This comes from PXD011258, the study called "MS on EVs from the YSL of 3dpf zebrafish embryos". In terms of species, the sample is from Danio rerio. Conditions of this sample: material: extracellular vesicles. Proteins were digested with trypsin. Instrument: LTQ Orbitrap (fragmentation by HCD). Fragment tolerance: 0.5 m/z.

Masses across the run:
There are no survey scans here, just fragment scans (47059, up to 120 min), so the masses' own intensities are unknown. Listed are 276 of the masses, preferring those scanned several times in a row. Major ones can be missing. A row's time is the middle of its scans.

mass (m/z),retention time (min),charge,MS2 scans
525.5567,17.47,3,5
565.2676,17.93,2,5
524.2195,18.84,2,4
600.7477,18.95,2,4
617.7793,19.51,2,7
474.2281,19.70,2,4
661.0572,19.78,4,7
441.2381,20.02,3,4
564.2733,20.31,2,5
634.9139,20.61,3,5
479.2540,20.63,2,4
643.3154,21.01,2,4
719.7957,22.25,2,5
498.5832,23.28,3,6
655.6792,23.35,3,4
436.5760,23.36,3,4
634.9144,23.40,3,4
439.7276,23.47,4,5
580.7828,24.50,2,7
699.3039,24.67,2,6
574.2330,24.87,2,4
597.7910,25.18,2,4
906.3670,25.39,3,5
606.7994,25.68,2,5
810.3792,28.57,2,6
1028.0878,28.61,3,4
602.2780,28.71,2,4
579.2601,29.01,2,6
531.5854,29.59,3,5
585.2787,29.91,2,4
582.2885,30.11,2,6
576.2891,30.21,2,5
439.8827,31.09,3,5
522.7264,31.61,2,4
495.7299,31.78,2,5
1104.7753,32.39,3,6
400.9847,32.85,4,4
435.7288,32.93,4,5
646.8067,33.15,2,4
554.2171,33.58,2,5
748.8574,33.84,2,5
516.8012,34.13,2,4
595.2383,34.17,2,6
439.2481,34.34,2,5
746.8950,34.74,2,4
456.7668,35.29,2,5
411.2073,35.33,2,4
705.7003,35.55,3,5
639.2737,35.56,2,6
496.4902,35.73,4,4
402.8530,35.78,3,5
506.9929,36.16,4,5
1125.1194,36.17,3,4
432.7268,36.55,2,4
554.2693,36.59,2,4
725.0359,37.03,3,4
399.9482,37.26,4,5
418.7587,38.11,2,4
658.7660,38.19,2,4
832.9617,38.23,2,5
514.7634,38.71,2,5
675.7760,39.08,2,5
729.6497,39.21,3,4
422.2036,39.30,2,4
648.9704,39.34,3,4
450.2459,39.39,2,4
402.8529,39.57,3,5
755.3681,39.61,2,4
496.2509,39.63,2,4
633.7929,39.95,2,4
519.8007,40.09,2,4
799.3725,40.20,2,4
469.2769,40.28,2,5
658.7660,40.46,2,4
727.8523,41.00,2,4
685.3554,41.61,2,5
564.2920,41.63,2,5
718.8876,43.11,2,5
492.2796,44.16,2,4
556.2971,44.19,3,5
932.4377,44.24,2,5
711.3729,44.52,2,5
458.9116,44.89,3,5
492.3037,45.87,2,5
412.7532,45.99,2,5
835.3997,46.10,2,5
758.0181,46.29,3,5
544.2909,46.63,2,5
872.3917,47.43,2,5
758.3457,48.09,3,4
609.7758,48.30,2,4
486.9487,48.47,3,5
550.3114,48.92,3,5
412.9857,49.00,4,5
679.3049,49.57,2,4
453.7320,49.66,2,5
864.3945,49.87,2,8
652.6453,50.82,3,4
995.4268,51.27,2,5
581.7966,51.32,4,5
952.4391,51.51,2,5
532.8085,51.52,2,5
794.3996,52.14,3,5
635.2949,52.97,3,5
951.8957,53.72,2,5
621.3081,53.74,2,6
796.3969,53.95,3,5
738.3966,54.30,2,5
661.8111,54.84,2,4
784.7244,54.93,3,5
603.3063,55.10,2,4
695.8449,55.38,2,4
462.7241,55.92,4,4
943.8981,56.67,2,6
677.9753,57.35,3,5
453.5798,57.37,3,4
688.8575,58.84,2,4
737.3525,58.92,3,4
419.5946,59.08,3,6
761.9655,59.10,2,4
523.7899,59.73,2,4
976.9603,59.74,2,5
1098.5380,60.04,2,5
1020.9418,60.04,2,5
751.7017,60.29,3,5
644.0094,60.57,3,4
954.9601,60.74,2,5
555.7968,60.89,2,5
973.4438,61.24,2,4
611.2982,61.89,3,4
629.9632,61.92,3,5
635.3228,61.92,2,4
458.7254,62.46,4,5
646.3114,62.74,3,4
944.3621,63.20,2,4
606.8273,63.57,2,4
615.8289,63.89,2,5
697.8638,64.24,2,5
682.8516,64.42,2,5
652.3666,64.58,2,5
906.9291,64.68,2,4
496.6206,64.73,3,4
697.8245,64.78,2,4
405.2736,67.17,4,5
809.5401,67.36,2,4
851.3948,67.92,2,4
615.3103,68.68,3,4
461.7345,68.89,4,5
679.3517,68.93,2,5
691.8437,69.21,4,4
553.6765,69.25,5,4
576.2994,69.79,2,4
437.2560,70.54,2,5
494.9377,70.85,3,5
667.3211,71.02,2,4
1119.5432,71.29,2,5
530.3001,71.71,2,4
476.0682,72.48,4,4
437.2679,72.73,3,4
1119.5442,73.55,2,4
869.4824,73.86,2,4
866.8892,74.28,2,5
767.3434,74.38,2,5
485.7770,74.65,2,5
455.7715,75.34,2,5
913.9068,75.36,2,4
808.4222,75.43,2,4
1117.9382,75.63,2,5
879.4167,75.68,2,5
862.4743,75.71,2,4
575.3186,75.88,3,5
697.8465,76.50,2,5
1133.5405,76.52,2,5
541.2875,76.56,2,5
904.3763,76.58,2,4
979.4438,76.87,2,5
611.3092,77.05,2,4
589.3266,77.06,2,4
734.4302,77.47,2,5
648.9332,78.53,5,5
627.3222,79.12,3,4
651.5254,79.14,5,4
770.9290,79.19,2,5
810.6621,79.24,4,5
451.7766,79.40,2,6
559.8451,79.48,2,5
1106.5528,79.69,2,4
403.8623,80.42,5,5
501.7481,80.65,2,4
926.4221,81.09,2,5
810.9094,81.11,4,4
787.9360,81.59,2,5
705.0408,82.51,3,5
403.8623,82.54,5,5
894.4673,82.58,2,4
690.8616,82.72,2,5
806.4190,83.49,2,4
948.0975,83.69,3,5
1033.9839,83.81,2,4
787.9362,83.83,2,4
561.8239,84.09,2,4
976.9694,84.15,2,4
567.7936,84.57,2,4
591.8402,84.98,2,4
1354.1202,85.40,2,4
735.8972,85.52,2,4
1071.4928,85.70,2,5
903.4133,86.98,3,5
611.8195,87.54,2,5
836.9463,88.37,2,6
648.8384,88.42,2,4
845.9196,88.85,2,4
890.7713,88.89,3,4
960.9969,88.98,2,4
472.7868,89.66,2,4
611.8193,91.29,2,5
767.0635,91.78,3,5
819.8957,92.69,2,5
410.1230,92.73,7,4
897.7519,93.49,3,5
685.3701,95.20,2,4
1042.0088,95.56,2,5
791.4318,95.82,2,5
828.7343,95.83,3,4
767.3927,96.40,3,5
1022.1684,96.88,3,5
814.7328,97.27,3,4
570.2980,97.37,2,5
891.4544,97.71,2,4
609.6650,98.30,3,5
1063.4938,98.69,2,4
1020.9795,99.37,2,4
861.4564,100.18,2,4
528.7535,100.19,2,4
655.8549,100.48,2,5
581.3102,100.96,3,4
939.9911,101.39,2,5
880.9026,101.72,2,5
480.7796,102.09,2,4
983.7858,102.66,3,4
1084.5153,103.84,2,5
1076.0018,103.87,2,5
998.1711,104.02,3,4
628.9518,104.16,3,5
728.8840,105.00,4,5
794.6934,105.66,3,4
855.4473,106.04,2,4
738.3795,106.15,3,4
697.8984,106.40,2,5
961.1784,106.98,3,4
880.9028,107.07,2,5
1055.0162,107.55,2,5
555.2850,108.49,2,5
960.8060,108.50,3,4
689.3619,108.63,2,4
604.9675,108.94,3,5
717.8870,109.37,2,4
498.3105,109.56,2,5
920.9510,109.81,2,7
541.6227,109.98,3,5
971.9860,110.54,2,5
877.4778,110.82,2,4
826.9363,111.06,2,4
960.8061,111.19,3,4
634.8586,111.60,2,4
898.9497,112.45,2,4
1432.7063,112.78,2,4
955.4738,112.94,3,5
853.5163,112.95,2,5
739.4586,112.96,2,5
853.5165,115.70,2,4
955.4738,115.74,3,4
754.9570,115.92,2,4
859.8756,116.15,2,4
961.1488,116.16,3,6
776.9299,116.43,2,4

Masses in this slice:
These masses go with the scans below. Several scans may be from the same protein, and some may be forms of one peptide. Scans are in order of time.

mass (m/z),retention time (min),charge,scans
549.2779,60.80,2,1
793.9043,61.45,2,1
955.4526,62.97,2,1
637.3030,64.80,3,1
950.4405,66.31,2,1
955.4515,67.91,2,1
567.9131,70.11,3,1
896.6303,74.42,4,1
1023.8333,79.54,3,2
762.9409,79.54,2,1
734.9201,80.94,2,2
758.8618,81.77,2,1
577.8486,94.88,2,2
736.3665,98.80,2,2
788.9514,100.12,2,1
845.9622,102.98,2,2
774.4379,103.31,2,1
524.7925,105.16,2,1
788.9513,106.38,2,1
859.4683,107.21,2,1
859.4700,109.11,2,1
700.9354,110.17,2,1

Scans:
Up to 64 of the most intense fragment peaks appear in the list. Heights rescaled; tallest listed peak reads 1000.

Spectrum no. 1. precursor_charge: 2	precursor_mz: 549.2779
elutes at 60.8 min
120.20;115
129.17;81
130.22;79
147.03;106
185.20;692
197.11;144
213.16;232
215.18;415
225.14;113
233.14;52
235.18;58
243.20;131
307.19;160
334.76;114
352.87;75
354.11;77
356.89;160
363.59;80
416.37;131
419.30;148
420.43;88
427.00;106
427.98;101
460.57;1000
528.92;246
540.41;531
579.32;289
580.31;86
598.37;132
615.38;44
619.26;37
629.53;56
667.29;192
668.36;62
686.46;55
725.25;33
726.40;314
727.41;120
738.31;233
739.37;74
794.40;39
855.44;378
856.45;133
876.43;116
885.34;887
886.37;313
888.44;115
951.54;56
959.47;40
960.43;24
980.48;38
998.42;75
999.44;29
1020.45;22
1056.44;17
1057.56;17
Candidate peptides:
- VIFAC[Carbamidomethyl]SIC[Carbamidomethyl]K (firm, 99%)
Annotated peaks:
147.03	y1
307.19	y2
667.29	y5
738.31	y6
885.34	y7
998.42	y8
213.16	b2
951.54	b8
129.17	y1-H2O
980.48	y8-H2O
185.20	a2
540.41	precursor-H2O^2
120.20	F immonium
668.36	y5 iso1
739.37	y6 iso1
886.37	y7 iso1
999.44	y8 iso1

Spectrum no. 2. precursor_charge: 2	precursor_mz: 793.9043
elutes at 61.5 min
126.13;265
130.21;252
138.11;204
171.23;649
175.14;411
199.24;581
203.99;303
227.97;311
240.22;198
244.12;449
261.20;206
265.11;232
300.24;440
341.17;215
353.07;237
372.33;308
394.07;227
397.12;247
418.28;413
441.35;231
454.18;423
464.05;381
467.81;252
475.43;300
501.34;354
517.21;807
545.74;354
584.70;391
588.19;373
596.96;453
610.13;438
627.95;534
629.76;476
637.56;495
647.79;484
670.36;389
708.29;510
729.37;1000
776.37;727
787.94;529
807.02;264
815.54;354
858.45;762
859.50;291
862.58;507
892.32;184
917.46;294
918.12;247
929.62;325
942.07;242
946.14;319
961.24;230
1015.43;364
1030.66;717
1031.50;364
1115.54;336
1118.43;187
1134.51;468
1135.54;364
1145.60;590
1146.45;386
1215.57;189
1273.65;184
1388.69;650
Candidate peptides:
- VVDQDTAEVLVNER (firm, 99%)
Annotated peaks:
175.14	y1
418.28	y3
517.21	y4
858.45	y7
929.62	y8
1030.66	y9
1145.60	y10
1273.65	y11
637.56	y11^2
1388.69	y12
199.24	b2
171.23	a2
729.37	b7 or y6
859.50	y7 iso1
1031.50	y9 iso1
1146.45	y10 iso1

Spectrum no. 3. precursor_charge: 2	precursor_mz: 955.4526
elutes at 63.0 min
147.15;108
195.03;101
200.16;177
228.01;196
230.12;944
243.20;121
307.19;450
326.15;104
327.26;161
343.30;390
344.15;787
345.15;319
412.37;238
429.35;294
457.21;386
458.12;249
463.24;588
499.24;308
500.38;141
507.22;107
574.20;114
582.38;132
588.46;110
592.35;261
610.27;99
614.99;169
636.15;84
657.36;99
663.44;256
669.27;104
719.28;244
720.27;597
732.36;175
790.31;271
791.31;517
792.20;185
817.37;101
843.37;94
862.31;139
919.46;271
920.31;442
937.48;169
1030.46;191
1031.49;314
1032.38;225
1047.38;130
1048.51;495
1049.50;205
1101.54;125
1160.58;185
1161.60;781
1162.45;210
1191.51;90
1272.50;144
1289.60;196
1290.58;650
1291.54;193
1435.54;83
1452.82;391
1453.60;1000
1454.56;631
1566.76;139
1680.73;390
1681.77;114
Candidate peptides:
- TQNIYELQEAGAQ[Deamidated]GVC[Carbamidomethyl]K (firm, 99%)
Annotated peaks:
147.15	y1
307.19	y2
463.24	y4
663.44	y6
720.27	y7
791.31	y8
920.31	y9
1048.51	y10
1161.60	y11
1290.58	y12
1453.60	y13
1566.76	y14
1680.73	y15
230.12	b2
344.15	b3
457.21	b4
862.31	b7
574.20	y5-H2O
1030.46	y10-H2O
1031.49	y10-NH3
1272.50	y12-H2O
326.15	b3-H2O
327.26	b3-NH3
732.36	b6-NH3
1101.54	b9-H2O
592.35	y5 or a5
792.20	y8 iso1
1032.38	y10-NH3 iso1
1049.50	y10 iso1
1162.45	y11 iso1
1291.54	y12 iso1
1454.56	y13 iso1
1681.77	y15 iso1

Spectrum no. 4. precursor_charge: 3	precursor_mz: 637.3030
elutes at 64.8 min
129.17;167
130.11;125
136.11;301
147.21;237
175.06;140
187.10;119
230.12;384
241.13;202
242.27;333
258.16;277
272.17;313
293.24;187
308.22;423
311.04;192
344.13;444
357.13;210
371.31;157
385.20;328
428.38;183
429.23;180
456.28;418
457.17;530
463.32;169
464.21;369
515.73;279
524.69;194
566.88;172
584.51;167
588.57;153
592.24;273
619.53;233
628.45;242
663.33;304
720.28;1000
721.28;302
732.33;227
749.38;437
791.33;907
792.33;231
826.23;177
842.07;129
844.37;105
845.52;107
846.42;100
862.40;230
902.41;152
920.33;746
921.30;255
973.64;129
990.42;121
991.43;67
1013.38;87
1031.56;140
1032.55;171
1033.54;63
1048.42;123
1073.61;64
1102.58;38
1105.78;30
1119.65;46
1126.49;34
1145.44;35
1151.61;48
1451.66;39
Same neutral mass as scan 3, at another charge, but 2 min later. The peaks in common include scan 3's b7, y1, y4, y6, y7, y8, y9 and y10.
Candidate peptides:
- TQNIYELQEAGAQ[Deamidated]GVC[Carbamidomethyl]K (good, 90%)
Annotated peaks:
147.21	y1
463.32	y4
592.24	y5
663.33	y6
720.28	y7
791.33	y8
920.33	y9
1048.42	y10
524.69	y10^2
230.12	b2
344.13	b3
457.17	b4
749.38	b6
862.40	b7
990.42	b8
1119.65	b9
129.17	y1-H2O
902.41	y9-H2O
515.73	y10-H2O^2
732.33	b6-NH3
844.37	b7-H2O
1102.58	b9-NH3
136.11	Y immonium
721.28	y7 iso1
792.33	y8 iso1
921.30	y9 iso1
991.43	b8 iso1

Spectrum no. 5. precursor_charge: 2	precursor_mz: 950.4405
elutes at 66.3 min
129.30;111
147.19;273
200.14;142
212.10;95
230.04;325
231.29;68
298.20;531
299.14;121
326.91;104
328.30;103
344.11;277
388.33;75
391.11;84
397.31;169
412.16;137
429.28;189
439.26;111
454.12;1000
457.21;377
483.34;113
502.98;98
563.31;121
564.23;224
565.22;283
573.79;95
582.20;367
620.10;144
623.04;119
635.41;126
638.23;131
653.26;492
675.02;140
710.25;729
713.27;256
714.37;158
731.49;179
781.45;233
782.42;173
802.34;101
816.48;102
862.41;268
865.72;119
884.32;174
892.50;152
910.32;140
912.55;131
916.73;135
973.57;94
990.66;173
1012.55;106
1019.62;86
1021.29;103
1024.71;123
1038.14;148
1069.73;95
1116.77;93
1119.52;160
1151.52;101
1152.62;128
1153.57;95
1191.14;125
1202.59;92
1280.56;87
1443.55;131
Relative to scan 4, the neutral mass is about 10.02 Da lighter. Recurring here: scan 4's b2, b3, b4, b7, b9 and y1. Moved by the same mass: that scan's y5 to 582.20, y6 to 653.26, y7 to 710.25, y8 to 781.45, y9 to 910.32.
Candidate peptides:
- TQNIYELQEAGAQGVC[Trioxidation]K (good, 90%)
Annotated peaks:
147.19	y1
298.20	y2
454.12	y4
582.20	y5
653.26	y6
710.25	y7
781.45	y8
391.11	y8^2
910.32	y9
1151.52	y11
1280.56	y12
1443.55	y13
230.04	b2
344.11	b3
457.21	b4
862.41	b7
1119.52	b9
564.23	y5-H2O
565.22	y5-NH3
212.10	b2-H2O
439.26	b4-H2O
429.28	a4

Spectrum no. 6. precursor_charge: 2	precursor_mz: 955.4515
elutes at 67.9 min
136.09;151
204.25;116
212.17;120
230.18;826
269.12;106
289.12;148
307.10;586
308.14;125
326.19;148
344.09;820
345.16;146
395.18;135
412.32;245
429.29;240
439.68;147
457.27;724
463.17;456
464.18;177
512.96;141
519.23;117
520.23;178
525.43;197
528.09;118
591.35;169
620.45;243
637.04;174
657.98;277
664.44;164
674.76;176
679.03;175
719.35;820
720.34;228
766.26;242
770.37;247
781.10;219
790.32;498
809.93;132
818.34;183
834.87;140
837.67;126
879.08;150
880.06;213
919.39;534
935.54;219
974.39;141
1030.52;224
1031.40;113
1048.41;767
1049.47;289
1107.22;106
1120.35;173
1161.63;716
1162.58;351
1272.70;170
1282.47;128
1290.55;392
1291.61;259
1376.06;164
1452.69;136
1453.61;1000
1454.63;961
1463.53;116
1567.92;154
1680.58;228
The same neutral mass as scan 4, at another charge, but 3 min later. A modification may sit on another residue here, which would move the fragments between the two sites. Recurring here: scan 4's b2, b3, b4, y4 and y10.
Candidate peptides:
- TQNIYELQ[Deamidated]EAGAQGVC[Carbamidomethyl]K (firm, 99%)
Annotated peaks:
307.10	y2
463.17	y4
591.35	y5
719.35	y7
790.32	y8
919.39	y9
1048.41	y10
1161.63	y11
1290.55	y12
1453.61	y13
230.18	b2
344.09	b3
457.27	b4
1120.35	b9
289.12	y2-H2O
1030.52	y10-H2O
212.17	b2-H2O
326.19	b3-H2O
974.39	b8-NH3
429.29	a4
136.09	Y immonium
464.18	y4 iso1
720.34	y7 iso1
1049.47	y10 iso1
1162.58	y11 iso1
1291.61	y12 iso1
1454.63	y13 iso1

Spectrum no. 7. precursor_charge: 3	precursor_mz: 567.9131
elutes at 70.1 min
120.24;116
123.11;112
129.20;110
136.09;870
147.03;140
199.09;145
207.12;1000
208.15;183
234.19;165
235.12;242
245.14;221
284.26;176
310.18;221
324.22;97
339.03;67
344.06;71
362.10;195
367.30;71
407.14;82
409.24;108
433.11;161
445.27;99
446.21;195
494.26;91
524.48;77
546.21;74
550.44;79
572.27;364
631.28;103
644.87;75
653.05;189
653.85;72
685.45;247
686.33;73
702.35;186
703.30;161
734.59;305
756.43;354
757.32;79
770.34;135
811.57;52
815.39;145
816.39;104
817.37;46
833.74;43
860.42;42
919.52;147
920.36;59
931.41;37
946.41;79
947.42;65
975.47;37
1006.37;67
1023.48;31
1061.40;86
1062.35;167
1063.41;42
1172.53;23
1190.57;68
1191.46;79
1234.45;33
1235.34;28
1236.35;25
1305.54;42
Candidate peptides:
- SFYNEDMIAHMESK (firm, 99%)
Annotated peaks:
147.03	y1
234.19	y2
494.26	y4
631.28	y5
702.35	y6
815.39	y7
946.41	y8
1061.40	y9
1190.57	y10
653.05	y11^2
734.59	y12^2
235.12	b2
756.43	b6
129.20	y1-H2O
1172.53	y10-H2O
1191.46	b10-NH3
207.12	a2
120.24	F immonium
136.09	Y immonium
757.32	b6 iso1

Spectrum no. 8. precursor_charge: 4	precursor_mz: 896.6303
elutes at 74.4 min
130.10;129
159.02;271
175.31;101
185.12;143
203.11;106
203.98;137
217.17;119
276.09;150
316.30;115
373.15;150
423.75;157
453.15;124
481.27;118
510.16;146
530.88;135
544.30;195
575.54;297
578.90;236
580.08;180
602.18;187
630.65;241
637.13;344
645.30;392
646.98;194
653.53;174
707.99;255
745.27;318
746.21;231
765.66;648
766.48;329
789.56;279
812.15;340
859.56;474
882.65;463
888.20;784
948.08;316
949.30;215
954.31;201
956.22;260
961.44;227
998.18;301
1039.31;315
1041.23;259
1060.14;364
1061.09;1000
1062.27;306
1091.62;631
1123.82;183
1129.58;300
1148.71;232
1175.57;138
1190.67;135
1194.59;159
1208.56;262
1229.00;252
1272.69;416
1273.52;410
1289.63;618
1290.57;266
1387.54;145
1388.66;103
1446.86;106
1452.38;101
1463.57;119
Candidate peptides:
- IEHTYTGGLDSDLGETMSEC[Carbamidomethyl]DPDGPLM[Oxidation]C[Carbamidomethyl]HTTK (firm, 99%)
Annotated peaks:
175.31	y3^2
530.88	y9^2
1175.57	y10
1272.69	y11
637.13	y11^2
1387.54	y12
882.65	y15^2
948.08	y16^2
998.18	y17^2
1091.62	y19^2
765.66	y20^3
481.27	b4
745.27	b6
373.15	b6^2
859.56	b8
544.30	b10^2
1289.63	b12
645.30	b12^2
130.10	y1-NH3
1273.52	y11 iso1
1290.57	b12 iso1
1388.66	y12 iso1

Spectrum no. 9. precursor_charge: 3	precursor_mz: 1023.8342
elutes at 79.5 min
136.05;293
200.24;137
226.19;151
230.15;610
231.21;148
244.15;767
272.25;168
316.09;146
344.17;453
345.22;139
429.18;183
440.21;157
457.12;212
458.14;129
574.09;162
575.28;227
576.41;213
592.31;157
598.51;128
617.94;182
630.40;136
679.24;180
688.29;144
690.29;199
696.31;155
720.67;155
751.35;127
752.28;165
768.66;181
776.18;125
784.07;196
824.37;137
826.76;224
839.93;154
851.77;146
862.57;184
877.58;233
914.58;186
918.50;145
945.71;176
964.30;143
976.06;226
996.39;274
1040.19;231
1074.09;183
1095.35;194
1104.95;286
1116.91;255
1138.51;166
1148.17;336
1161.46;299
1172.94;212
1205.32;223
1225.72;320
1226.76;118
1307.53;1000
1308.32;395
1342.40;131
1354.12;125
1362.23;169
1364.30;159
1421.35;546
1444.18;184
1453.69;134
Compared with scan 3, this peptide measures about 1159.59 Da heavier. Shared peaks include scan 3's b2, b3, b4 and b7.
Candidate peptides:
- TQNIYELQEAGAQGVC[Carbamidomethyl]KTQYVISEDPK (firm, 99%)
Annotated peaks:
244.15	y2
575.28	y5
688.29	y6
784.07	y13^2
976.06	y18^2
1104.95	y20^2
1225.72	y22^2
230.15	b2
344.17	b3
457.12	b4
862.57	b7
752.28	b14^2
996.39	b18^2
226.19	y2-H2O
440.21	b4-NH3
316.09	a3
592.31	a5
1307.53	y23^2 or y11
136.05	Y immonium

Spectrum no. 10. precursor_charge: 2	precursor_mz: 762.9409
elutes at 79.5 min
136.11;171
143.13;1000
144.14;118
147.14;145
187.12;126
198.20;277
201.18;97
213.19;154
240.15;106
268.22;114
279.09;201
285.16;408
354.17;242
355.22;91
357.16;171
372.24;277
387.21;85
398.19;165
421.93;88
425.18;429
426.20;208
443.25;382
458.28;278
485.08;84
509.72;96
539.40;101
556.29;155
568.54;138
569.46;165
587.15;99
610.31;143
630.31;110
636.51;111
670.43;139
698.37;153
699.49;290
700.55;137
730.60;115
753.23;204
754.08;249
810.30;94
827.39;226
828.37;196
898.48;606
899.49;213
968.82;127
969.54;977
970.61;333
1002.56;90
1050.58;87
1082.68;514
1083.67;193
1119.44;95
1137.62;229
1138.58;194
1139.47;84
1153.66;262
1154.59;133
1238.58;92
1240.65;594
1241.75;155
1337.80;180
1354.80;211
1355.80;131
Candidate peptides:
- [Carbamidomethyl]-LNSALAAQLQTPIK (tentative, 55%)
Annotated peaks:
147.14	y1
357.16	y3
458.28	y4
699.49	y6
827.39	y7
898.48	y8
969.54	y9
1082.68	y10
1153.66	y11
1240.65	y12
1354.80	y13
285.16	b2
372.24	b3
443.25	b4
556.29	b5
698.37	b7
268.22	b2-NH3
354.17	b3-H2O
425.18	b4-H2O
610.31	b6-NH3
1050.58	b10-NH3
143.13	a1
754.08	precursor-H2O^2
700.55	y6 iso1
899.49	y8 iso1
970.61	y9 iso1
1083.67	y10 iso1
1154.59	y11 iso1
1241.75	y12 iso1
1355.80	y13 iso1

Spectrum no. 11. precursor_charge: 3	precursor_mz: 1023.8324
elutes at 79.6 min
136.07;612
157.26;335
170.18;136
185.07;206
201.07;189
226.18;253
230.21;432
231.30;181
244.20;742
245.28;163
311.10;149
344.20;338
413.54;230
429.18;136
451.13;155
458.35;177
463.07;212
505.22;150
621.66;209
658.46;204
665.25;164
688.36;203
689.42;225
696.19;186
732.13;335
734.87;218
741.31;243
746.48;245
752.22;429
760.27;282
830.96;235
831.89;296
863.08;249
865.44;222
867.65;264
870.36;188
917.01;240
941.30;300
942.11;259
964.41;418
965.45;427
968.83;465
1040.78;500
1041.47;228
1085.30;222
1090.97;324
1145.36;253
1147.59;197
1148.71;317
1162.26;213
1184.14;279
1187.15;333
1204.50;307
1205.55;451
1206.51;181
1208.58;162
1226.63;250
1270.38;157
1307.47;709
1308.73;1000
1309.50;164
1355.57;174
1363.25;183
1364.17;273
Same precursor as scan 9 and at about the same time. The peaks in common include that scan's b2, b3, b14^2, y2 and y6.
Candidate peptides:
- TQNIYELQEAGAQGVC[Carbamidomethyl]KTQYVISEDPK (tentative, 60%)
Annotated peaks:
244.20	y2
688.36	y6
1040.78	y19^2
1364.17	y24^2
230.21	b2
344.20	b3
752.22	b14^2
226.18	y2-H2O
867.65	y15-H2O^2
1307.47	y23^2 or y11
136.07	Y immonium

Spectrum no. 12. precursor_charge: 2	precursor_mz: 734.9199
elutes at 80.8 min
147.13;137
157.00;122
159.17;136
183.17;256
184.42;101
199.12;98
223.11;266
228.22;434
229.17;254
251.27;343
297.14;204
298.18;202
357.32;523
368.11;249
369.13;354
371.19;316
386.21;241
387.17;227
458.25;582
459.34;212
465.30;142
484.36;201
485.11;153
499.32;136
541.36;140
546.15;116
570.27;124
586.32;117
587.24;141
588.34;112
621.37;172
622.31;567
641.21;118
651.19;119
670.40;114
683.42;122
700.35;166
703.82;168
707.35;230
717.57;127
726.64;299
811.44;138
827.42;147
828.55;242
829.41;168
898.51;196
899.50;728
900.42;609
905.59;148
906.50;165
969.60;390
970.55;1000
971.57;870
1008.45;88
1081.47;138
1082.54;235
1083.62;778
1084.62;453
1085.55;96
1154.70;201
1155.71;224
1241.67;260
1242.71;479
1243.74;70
Candidate peptides:
- LNSALAAQLQ[Deamidated]TPIK (good, 95%)
Annotated peaks:
147.13	y1
357.32	y3
458.25	y4
587.24	y5
700.35	y6
828.55	y7
899.50	y8
970.55	y9
1083.62	y10
1154.70	y11
1241.67	y12
621.37	y12^2
228.22	b2
386.21	b4
499.32	b5
570.27	b6
641.21	b7
683.42	y6-NH3
811.44	y7-NH3
297.14	b3-H2O
368.11	b4-H2O
369.13	b4-NH3
459.34	y4 iso1
1084.62	y10 iso1

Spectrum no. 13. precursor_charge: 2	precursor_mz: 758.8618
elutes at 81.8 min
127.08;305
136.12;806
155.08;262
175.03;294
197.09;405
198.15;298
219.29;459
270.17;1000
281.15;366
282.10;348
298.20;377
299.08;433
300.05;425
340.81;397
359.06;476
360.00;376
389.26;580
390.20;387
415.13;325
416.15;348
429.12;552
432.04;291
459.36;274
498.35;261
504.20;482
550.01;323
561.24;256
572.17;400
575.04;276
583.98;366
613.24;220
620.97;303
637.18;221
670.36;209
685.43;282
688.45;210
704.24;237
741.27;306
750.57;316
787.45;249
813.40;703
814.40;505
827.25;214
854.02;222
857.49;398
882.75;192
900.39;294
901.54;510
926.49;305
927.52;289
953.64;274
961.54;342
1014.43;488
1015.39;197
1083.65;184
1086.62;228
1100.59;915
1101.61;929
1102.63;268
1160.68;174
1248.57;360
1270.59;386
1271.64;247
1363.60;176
Candidate peptides:
- GPDFSSLSLDTSYK (firm, 99%)
Annotated peaks:
498.35	y4
613.24	y5
813.40	y7
926.49	y8
1100.59	y10
155.08	b2
270.17	b3
504.20	b5
704.24	b7
1083.65	y10-NH3
127.08	a2
136.12	Y immonium

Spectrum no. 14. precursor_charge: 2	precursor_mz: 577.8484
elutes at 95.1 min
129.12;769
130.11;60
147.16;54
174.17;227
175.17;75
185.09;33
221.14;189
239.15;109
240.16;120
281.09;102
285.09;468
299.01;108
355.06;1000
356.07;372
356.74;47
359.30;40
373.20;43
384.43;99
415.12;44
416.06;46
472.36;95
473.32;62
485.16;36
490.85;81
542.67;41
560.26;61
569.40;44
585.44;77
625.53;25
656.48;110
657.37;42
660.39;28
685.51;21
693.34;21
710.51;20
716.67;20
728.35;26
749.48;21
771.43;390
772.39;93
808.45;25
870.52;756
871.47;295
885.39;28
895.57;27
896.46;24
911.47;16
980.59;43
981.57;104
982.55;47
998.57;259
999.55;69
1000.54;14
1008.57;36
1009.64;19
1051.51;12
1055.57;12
Candidate peptides:
- GVQVDAILALR (firm, 99%)
Annotated peaks:
175.17	y1
359.30	y3
472.36	y4
585.44	y5
656.48	y6
771.43	y7
870.52	y8
998.57	y9
285.09	b3
384.43	b4
981.57	y9-NH3
490.85	y9-H2O^2
129.12	a2
657.37	y6 iso1
772.39	y7 iso1
871.47	y8 iso1
982.55	y9-NH3 iso1
999.55	y9 iso1

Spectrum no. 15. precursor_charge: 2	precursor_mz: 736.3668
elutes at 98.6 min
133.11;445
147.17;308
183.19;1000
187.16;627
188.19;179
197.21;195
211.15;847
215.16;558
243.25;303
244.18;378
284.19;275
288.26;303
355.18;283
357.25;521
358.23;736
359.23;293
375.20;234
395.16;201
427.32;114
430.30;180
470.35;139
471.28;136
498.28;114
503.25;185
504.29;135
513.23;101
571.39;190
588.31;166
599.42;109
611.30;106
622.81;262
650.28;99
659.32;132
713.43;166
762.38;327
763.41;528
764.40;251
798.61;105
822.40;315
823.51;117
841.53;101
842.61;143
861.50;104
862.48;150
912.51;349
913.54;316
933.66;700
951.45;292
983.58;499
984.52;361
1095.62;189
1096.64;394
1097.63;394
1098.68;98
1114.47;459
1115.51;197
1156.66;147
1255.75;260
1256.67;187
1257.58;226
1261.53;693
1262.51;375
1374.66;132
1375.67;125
Candidate peptides:
- PLFYEYAGTWPK (firm, 99%)
Annotated peaks:
147.17	y1
244.18	y2
430.30	y3
588.31	y5
659.32	y6
822.40	y7
951.45	y8
1114.47	y9
1261.53	y10
1374.66	y11
211.15	b2
358.23	b3
650.28	b5
513.23	y4-H2O
571.39	y5-NH3
503.25	b4-H2O
183.19	a2
823.51	y7 iso1
1115.51	y9 iso1
1262.51	y10 iso1
1375.67	y11 iso1

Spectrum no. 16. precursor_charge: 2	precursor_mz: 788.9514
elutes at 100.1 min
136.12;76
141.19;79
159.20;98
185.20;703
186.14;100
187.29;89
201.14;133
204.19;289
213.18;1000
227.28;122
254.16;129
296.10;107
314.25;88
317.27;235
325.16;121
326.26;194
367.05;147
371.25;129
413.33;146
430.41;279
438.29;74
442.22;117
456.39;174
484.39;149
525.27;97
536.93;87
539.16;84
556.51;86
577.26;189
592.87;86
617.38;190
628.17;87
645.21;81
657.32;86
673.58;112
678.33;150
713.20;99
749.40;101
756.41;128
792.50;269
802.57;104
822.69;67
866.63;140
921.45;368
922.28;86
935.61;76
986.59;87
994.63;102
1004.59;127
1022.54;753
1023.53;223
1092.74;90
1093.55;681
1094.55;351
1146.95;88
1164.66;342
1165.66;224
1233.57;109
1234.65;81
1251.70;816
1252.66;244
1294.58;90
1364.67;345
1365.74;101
Candidate peptides: unassigned

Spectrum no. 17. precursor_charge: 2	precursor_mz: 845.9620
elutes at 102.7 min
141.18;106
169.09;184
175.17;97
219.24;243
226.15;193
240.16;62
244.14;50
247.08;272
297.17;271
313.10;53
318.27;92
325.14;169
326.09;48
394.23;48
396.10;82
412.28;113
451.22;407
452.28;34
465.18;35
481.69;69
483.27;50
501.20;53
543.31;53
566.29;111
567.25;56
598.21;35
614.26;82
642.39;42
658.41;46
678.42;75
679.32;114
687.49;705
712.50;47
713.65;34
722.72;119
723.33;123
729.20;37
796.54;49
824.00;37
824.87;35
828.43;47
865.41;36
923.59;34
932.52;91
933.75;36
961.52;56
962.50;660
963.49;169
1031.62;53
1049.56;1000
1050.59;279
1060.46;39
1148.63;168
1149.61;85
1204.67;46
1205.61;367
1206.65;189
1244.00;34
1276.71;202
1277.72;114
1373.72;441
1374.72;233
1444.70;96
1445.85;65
Candidate peptides:
- VFAPAGVSPSVLN[Deamidated]LYR (firm, 98%)
Annotated peaks:
175.17	y1
451.22	y3
566.29	y4
679.32	y5
865.41	y7
962.50	y8
481.69	y8^2
1049.56	y9
1148.63	y10
1205.61	y11
1276.71	y12
1373.72	y13
687.49	y13^2
1444.70	y14
723.33	y14^2
796.54	y15^2
247.08	b2
318.27	b3
543.31	b6
642.39	b7
1031.62	y9-H2O
678.42	y13-H2O^2
219.24	a2
614.26	a7
452.28	y3 iso1
567.25	y4 iso1
963.49	y8 iso1
1050.59	y9 iso1
1149.61	y10 iso1
1206.65	y11 iso1
1277.72	y12 iso1
1374.72	y13 iso1
1445.85	y14 iso1

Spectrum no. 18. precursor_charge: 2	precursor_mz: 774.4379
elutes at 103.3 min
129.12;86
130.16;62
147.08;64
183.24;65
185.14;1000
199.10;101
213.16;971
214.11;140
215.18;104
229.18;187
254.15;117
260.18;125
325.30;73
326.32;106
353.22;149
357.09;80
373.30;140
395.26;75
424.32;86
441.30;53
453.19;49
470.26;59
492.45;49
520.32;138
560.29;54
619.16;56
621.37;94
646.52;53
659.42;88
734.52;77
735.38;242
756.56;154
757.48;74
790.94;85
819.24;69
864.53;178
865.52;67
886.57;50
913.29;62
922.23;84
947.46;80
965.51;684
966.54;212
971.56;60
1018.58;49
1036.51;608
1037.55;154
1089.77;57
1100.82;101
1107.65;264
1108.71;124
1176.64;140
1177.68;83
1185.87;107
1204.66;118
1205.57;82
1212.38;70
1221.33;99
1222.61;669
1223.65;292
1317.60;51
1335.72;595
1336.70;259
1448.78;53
Candidate peptides:
- VLLS[Formyl]AATENTFLLK (good, 90%)
Annotated peaks:
147.08	y1
260.18	y2
373.30	y3
520.32	y4
621.37	y5
735.38	y6
864.53	y7
965.51	y8
1036.51	y9
1107.65	y10
1222.61	y11
1335.72	y12
1448.78	y13
213.16	b2
326.32	b3
441.30	b4
129.12	y1-H2O
947.46	y8-H2O
1018.58	y9-H2O
1204.66	y11-H2O
1317.60	y12-H2O
659.42	y12-H2O^2
185.14	a2
865.52	y7 iso1
966.54	y8 iso1
1037.55	y9 iso1
1108.71	y10 iso1
1223.65	y11 iso1
1336.70	y12 iso1

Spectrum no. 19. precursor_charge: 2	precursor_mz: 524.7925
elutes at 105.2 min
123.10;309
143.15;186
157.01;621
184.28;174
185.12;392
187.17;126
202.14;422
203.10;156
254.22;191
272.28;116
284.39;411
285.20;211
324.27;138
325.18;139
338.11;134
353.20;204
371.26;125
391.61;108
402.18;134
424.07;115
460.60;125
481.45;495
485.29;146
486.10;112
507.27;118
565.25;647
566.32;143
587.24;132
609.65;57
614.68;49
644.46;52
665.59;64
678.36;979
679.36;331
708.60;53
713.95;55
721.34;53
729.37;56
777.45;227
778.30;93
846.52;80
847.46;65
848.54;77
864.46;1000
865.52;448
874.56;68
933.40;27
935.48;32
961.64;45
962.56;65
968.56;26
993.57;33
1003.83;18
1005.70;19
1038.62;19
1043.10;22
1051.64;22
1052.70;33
Candidate peptides:
- SPSVLNLYR (firm, 99%)
Annotated peaks:
338.11	y2
565.25	y4
678.36	y5
777.45	y6
864.46	y7
961.64	y8
481.45	y8^2
185.12	b2
272.28	b3
371.26	b4
874.56	b8
254.22	b3-H2O
353.20	b4-H2O
157.01	a2
566.32	y4 iso1
679.36	y5 iso1
778.30	y6 iso1
865.52	y7 iso1

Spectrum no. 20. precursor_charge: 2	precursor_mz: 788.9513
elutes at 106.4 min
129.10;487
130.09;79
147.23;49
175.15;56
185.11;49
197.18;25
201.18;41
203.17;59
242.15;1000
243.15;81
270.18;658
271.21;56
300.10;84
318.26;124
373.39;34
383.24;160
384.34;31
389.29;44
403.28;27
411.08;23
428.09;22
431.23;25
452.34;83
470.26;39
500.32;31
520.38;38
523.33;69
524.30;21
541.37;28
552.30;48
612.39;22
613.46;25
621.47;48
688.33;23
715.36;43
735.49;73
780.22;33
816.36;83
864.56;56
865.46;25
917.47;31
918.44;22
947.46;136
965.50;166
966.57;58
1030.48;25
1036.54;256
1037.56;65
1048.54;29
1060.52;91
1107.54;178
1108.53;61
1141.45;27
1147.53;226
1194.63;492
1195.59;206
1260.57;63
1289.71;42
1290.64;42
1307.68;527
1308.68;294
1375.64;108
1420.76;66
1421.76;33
Relative to scan 18, this peptide measures about 29.03 Da heavier. Recurring here: scan 18's y3, y4, y5, y6, y7, y8, y9 and y10. Moved by the same mass: scan 18's b4 to 470.26.
Candidate peptides:
- [Carbamidomethyl]-VLLSAATENTFLLK (fair, 75%)
Annotated peaks:
147.23	y1
373.39	y3
520.38	y4
621.47	y5
735.49	y6
864.56	y7
965.50	y8
1036.54	y9
1107.54	y10
1194.63	y11
1307.68	y12
1420.76	y13
270.18	b2
383.24	b3
470.26	b4
541.37	b5
612.39	b6
947.46	y8-H2O
452.34	b4-H2O
523.33	b5-H2O
129.10	a1
242.15	a2
384.34	b3 iso1
865.46	y7 iso1
966.57	y8 iso1
1037.56	y9 iso1
1108.53	y10 iso1
1195.59	y11 iso1
1308.68	y12 iso1
1421.76	y13 iso1

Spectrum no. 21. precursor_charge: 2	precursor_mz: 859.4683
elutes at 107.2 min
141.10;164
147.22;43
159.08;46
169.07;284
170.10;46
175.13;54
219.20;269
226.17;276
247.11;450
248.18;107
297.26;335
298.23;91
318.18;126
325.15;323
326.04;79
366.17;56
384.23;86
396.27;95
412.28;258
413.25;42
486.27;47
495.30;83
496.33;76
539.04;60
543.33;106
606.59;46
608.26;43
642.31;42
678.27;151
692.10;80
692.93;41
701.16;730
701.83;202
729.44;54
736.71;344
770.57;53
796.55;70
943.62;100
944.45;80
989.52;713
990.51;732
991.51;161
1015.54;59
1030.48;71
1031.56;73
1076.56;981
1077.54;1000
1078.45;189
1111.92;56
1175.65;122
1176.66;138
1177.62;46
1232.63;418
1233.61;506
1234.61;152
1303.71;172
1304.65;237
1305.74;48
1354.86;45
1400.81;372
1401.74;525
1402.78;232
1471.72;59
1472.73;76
Against scan 17, this peptide measures about 27.01 Da heavier. Recurring here: that scan's b2, b3, b6, b7 and y1. Moved by the same mass, divided by the ion's charge: scan 17's y8 to 989.52, y8^2 to 495.30, y9 to 1076.56, y10 to 1175.65, y11 to 1232.63.
Candidate peptides:
- VFAPAGVSPS[Formyl]VLNLYR (good, 85%)
Annotated peaks:
175.13	y1
678.27	y5
989.52	y8
495.30	y8^2
1076.56	y9
539.04	y9^2
1175.65	y10
1232.63	y11
1303.71	y12
1400.81	y13
701.16	y13^2
1471.72	y14
736.71	y14^2
247.11	b2
318.18	b3
486.27	b5
543.33	b6
642.31	b7
729.44	b8
219.20	a2

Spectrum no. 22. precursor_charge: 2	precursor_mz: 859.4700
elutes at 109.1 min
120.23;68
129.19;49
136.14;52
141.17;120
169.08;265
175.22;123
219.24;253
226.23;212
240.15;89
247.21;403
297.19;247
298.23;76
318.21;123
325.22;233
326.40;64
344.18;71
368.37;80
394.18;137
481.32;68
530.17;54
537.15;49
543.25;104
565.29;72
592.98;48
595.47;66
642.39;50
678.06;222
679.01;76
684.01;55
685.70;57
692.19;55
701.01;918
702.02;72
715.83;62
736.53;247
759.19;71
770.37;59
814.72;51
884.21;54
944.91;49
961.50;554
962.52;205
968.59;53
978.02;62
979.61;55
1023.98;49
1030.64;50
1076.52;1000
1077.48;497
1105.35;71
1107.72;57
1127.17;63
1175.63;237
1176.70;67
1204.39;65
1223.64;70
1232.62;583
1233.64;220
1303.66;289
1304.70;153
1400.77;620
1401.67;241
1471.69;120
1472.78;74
The same precursor as scan 21, but 2 min later. A modification may sit on another residue here, which would move the fragments between the two sites. The peaks in common include that scan's y9, y10, y11, y12, y13, y13^2, y14 and y14^2.
Candidate peptides:
- VFAPAGVS[Formyl]PSVLNLYR (good, 90%)
Annotated peaks:
175.22	y1
565.29	y4
961.50	y8
481.32	y8^2
1076.52	y9
1175.63	y10
1232.62	y11
1303.66	y12
1400.77	y13
701.01	y13^2
1471.69	y14
736.53	y14^2
247.21	b2
318.21	b3
543.25	b6
642.39	b7
219.24	a2
136.14	Y immonium
962.52	y8 iso1
1077.48	y9 iso1
1176.70	y10 iso1
1233.64	y11 iso1
1304.70	y12 iso1
1401.67	y13 iso1
1472.78	y14 iso1

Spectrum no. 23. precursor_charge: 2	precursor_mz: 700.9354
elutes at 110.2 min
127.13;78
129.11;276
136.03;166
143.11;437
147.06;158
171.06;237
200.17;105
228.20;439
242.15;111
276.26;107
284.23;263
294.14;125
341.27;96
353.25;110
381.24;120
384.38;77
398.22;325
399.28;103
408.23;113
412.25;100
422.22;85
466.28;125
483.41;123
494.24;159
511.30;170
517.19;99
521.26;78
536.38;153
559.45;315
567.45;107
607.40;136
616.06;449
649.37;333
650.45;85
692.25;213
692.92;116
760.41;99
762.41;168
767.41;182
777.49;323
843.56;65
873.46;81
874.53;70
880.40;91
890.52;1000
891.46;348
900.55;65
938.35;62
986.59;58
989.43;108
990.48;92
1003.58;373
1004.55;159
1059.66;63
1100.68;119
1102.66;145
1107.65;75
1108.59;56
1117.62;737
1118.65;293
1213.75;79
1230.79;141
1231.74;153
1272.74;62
Candidate peptides:
- GILNILQLNFKK (good, 95%)
Annotated peaks:
147.06	y1
422.22	y3
536.38	y4
649.37	y5
777.49	y6
890.52	y7
1003.58	y8
1117.62	y9
559.45	y9^2
1230.79	y10
616.06	y10^2
171.06	b2
284.23	b3
398.22	b4
511.30	b5
129.11	y1-H2O
760.41	y6-NH3
873.46	y7-NH3
986.59	y8-NH3
1213.75	y10-NH3
381.24	b4-NH3
494.24	b5-NH3
607.40	b6-NH3
143.11	a2
483.41	a5
692.25	precursor-H2O^2
399.28	b4 iso1
650.45	y5 iso1
891.46	y7 iso1
1004.55	y8 iso1
1118.65	y9 iso1

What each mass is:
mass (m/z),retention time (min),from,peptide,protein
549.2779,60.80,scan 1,VIFAC[Carbamidomethyl]SIC[Carbamidomethyl]K,akap8l
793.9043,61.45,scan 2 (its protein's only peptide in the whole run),VVDQDTAEVLVNER,cemip2 (rests on one peptide)
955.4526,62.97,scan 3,TQNIYELQEAGAQ[Deamidated]GVC[Carbamidomethyl]K,vtg2
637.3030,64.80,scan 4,TQNIYELQEAGAQ[Deamidated]GVC[Carbamidomethyl]K,vtg2
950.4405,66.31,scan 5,TQNIYELQEAGAQGVC[Trioxidation]K,vtg2
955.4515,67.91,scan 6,TQNIYELQ[Deamidated]EAGAQGVC[Carbamidomethyl]K,vtg2
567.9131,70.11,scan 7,SFYNEDMIAHMESK,akap8l
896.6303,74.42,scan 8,IEHTYTGGLDSDLGETMSEC[Carbamidomethyl]DPDGPLM[Oxidation]C[Carbamidomethyl]HTTK,eftud2
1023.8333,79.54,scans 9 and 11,TQNIYELQEAGAQGVC[Carbamidomethyl]KTQYVISEDPK,vtg2
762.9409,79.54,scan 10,[Carbamidomethyl]-LNSALAAQLQTPIK (uncertain),"vtg2, if the peptide is right"
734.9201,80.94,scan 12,LNSALAAQLQ[Deamidated]TPIK,vtg2
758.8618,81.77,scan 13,GPDFSSLSLDTSYK,apobb.2
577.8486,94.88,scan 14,GVQVDAILALR,a variant or close relative of vtg2
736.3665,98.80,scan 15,PLFYEYAGTWPK,vtg2
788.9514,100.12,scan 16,unlabelled,-
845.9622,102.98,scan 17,VFAPAGVSPSVLN[Deamidated]LYR,vtg2
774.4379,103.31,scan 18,VLLS[Formyl]AATENTFLLK,vtg2
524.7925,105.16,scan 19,SPSVLNLYR,vtg2
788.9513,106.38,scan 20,[Carbamidomethyl]-VLLSAATENTFLLK (uncertain),"vtg2, if the peptide is right"
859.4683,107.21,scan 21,VFAPAGVSPS[Formyl]VLNLYR,vtg2
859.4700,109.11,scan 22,VFAPAGVS[Formyl]PSVLNLYR,vtg2
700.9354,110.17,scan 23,GILNILQLNFKK,vtg2

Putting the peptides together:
- Scans 1 and 7: 2 peptides of A kinase (PRKA) anchor protein 8-like (akap8l, A0A0H2UKW6). These scans cover residues 368-376 and 379-392 of its 645 residues.
- Scans 3, 4, 5, 6, 9, 12, 14, 15, 17, 18, 19, 21, 22 and 23: 9 peptides of Vitellogenin 2 (vtg2, Q1MTC4) or of its close relatives. Scans 10, 11 and 20 may belong here too.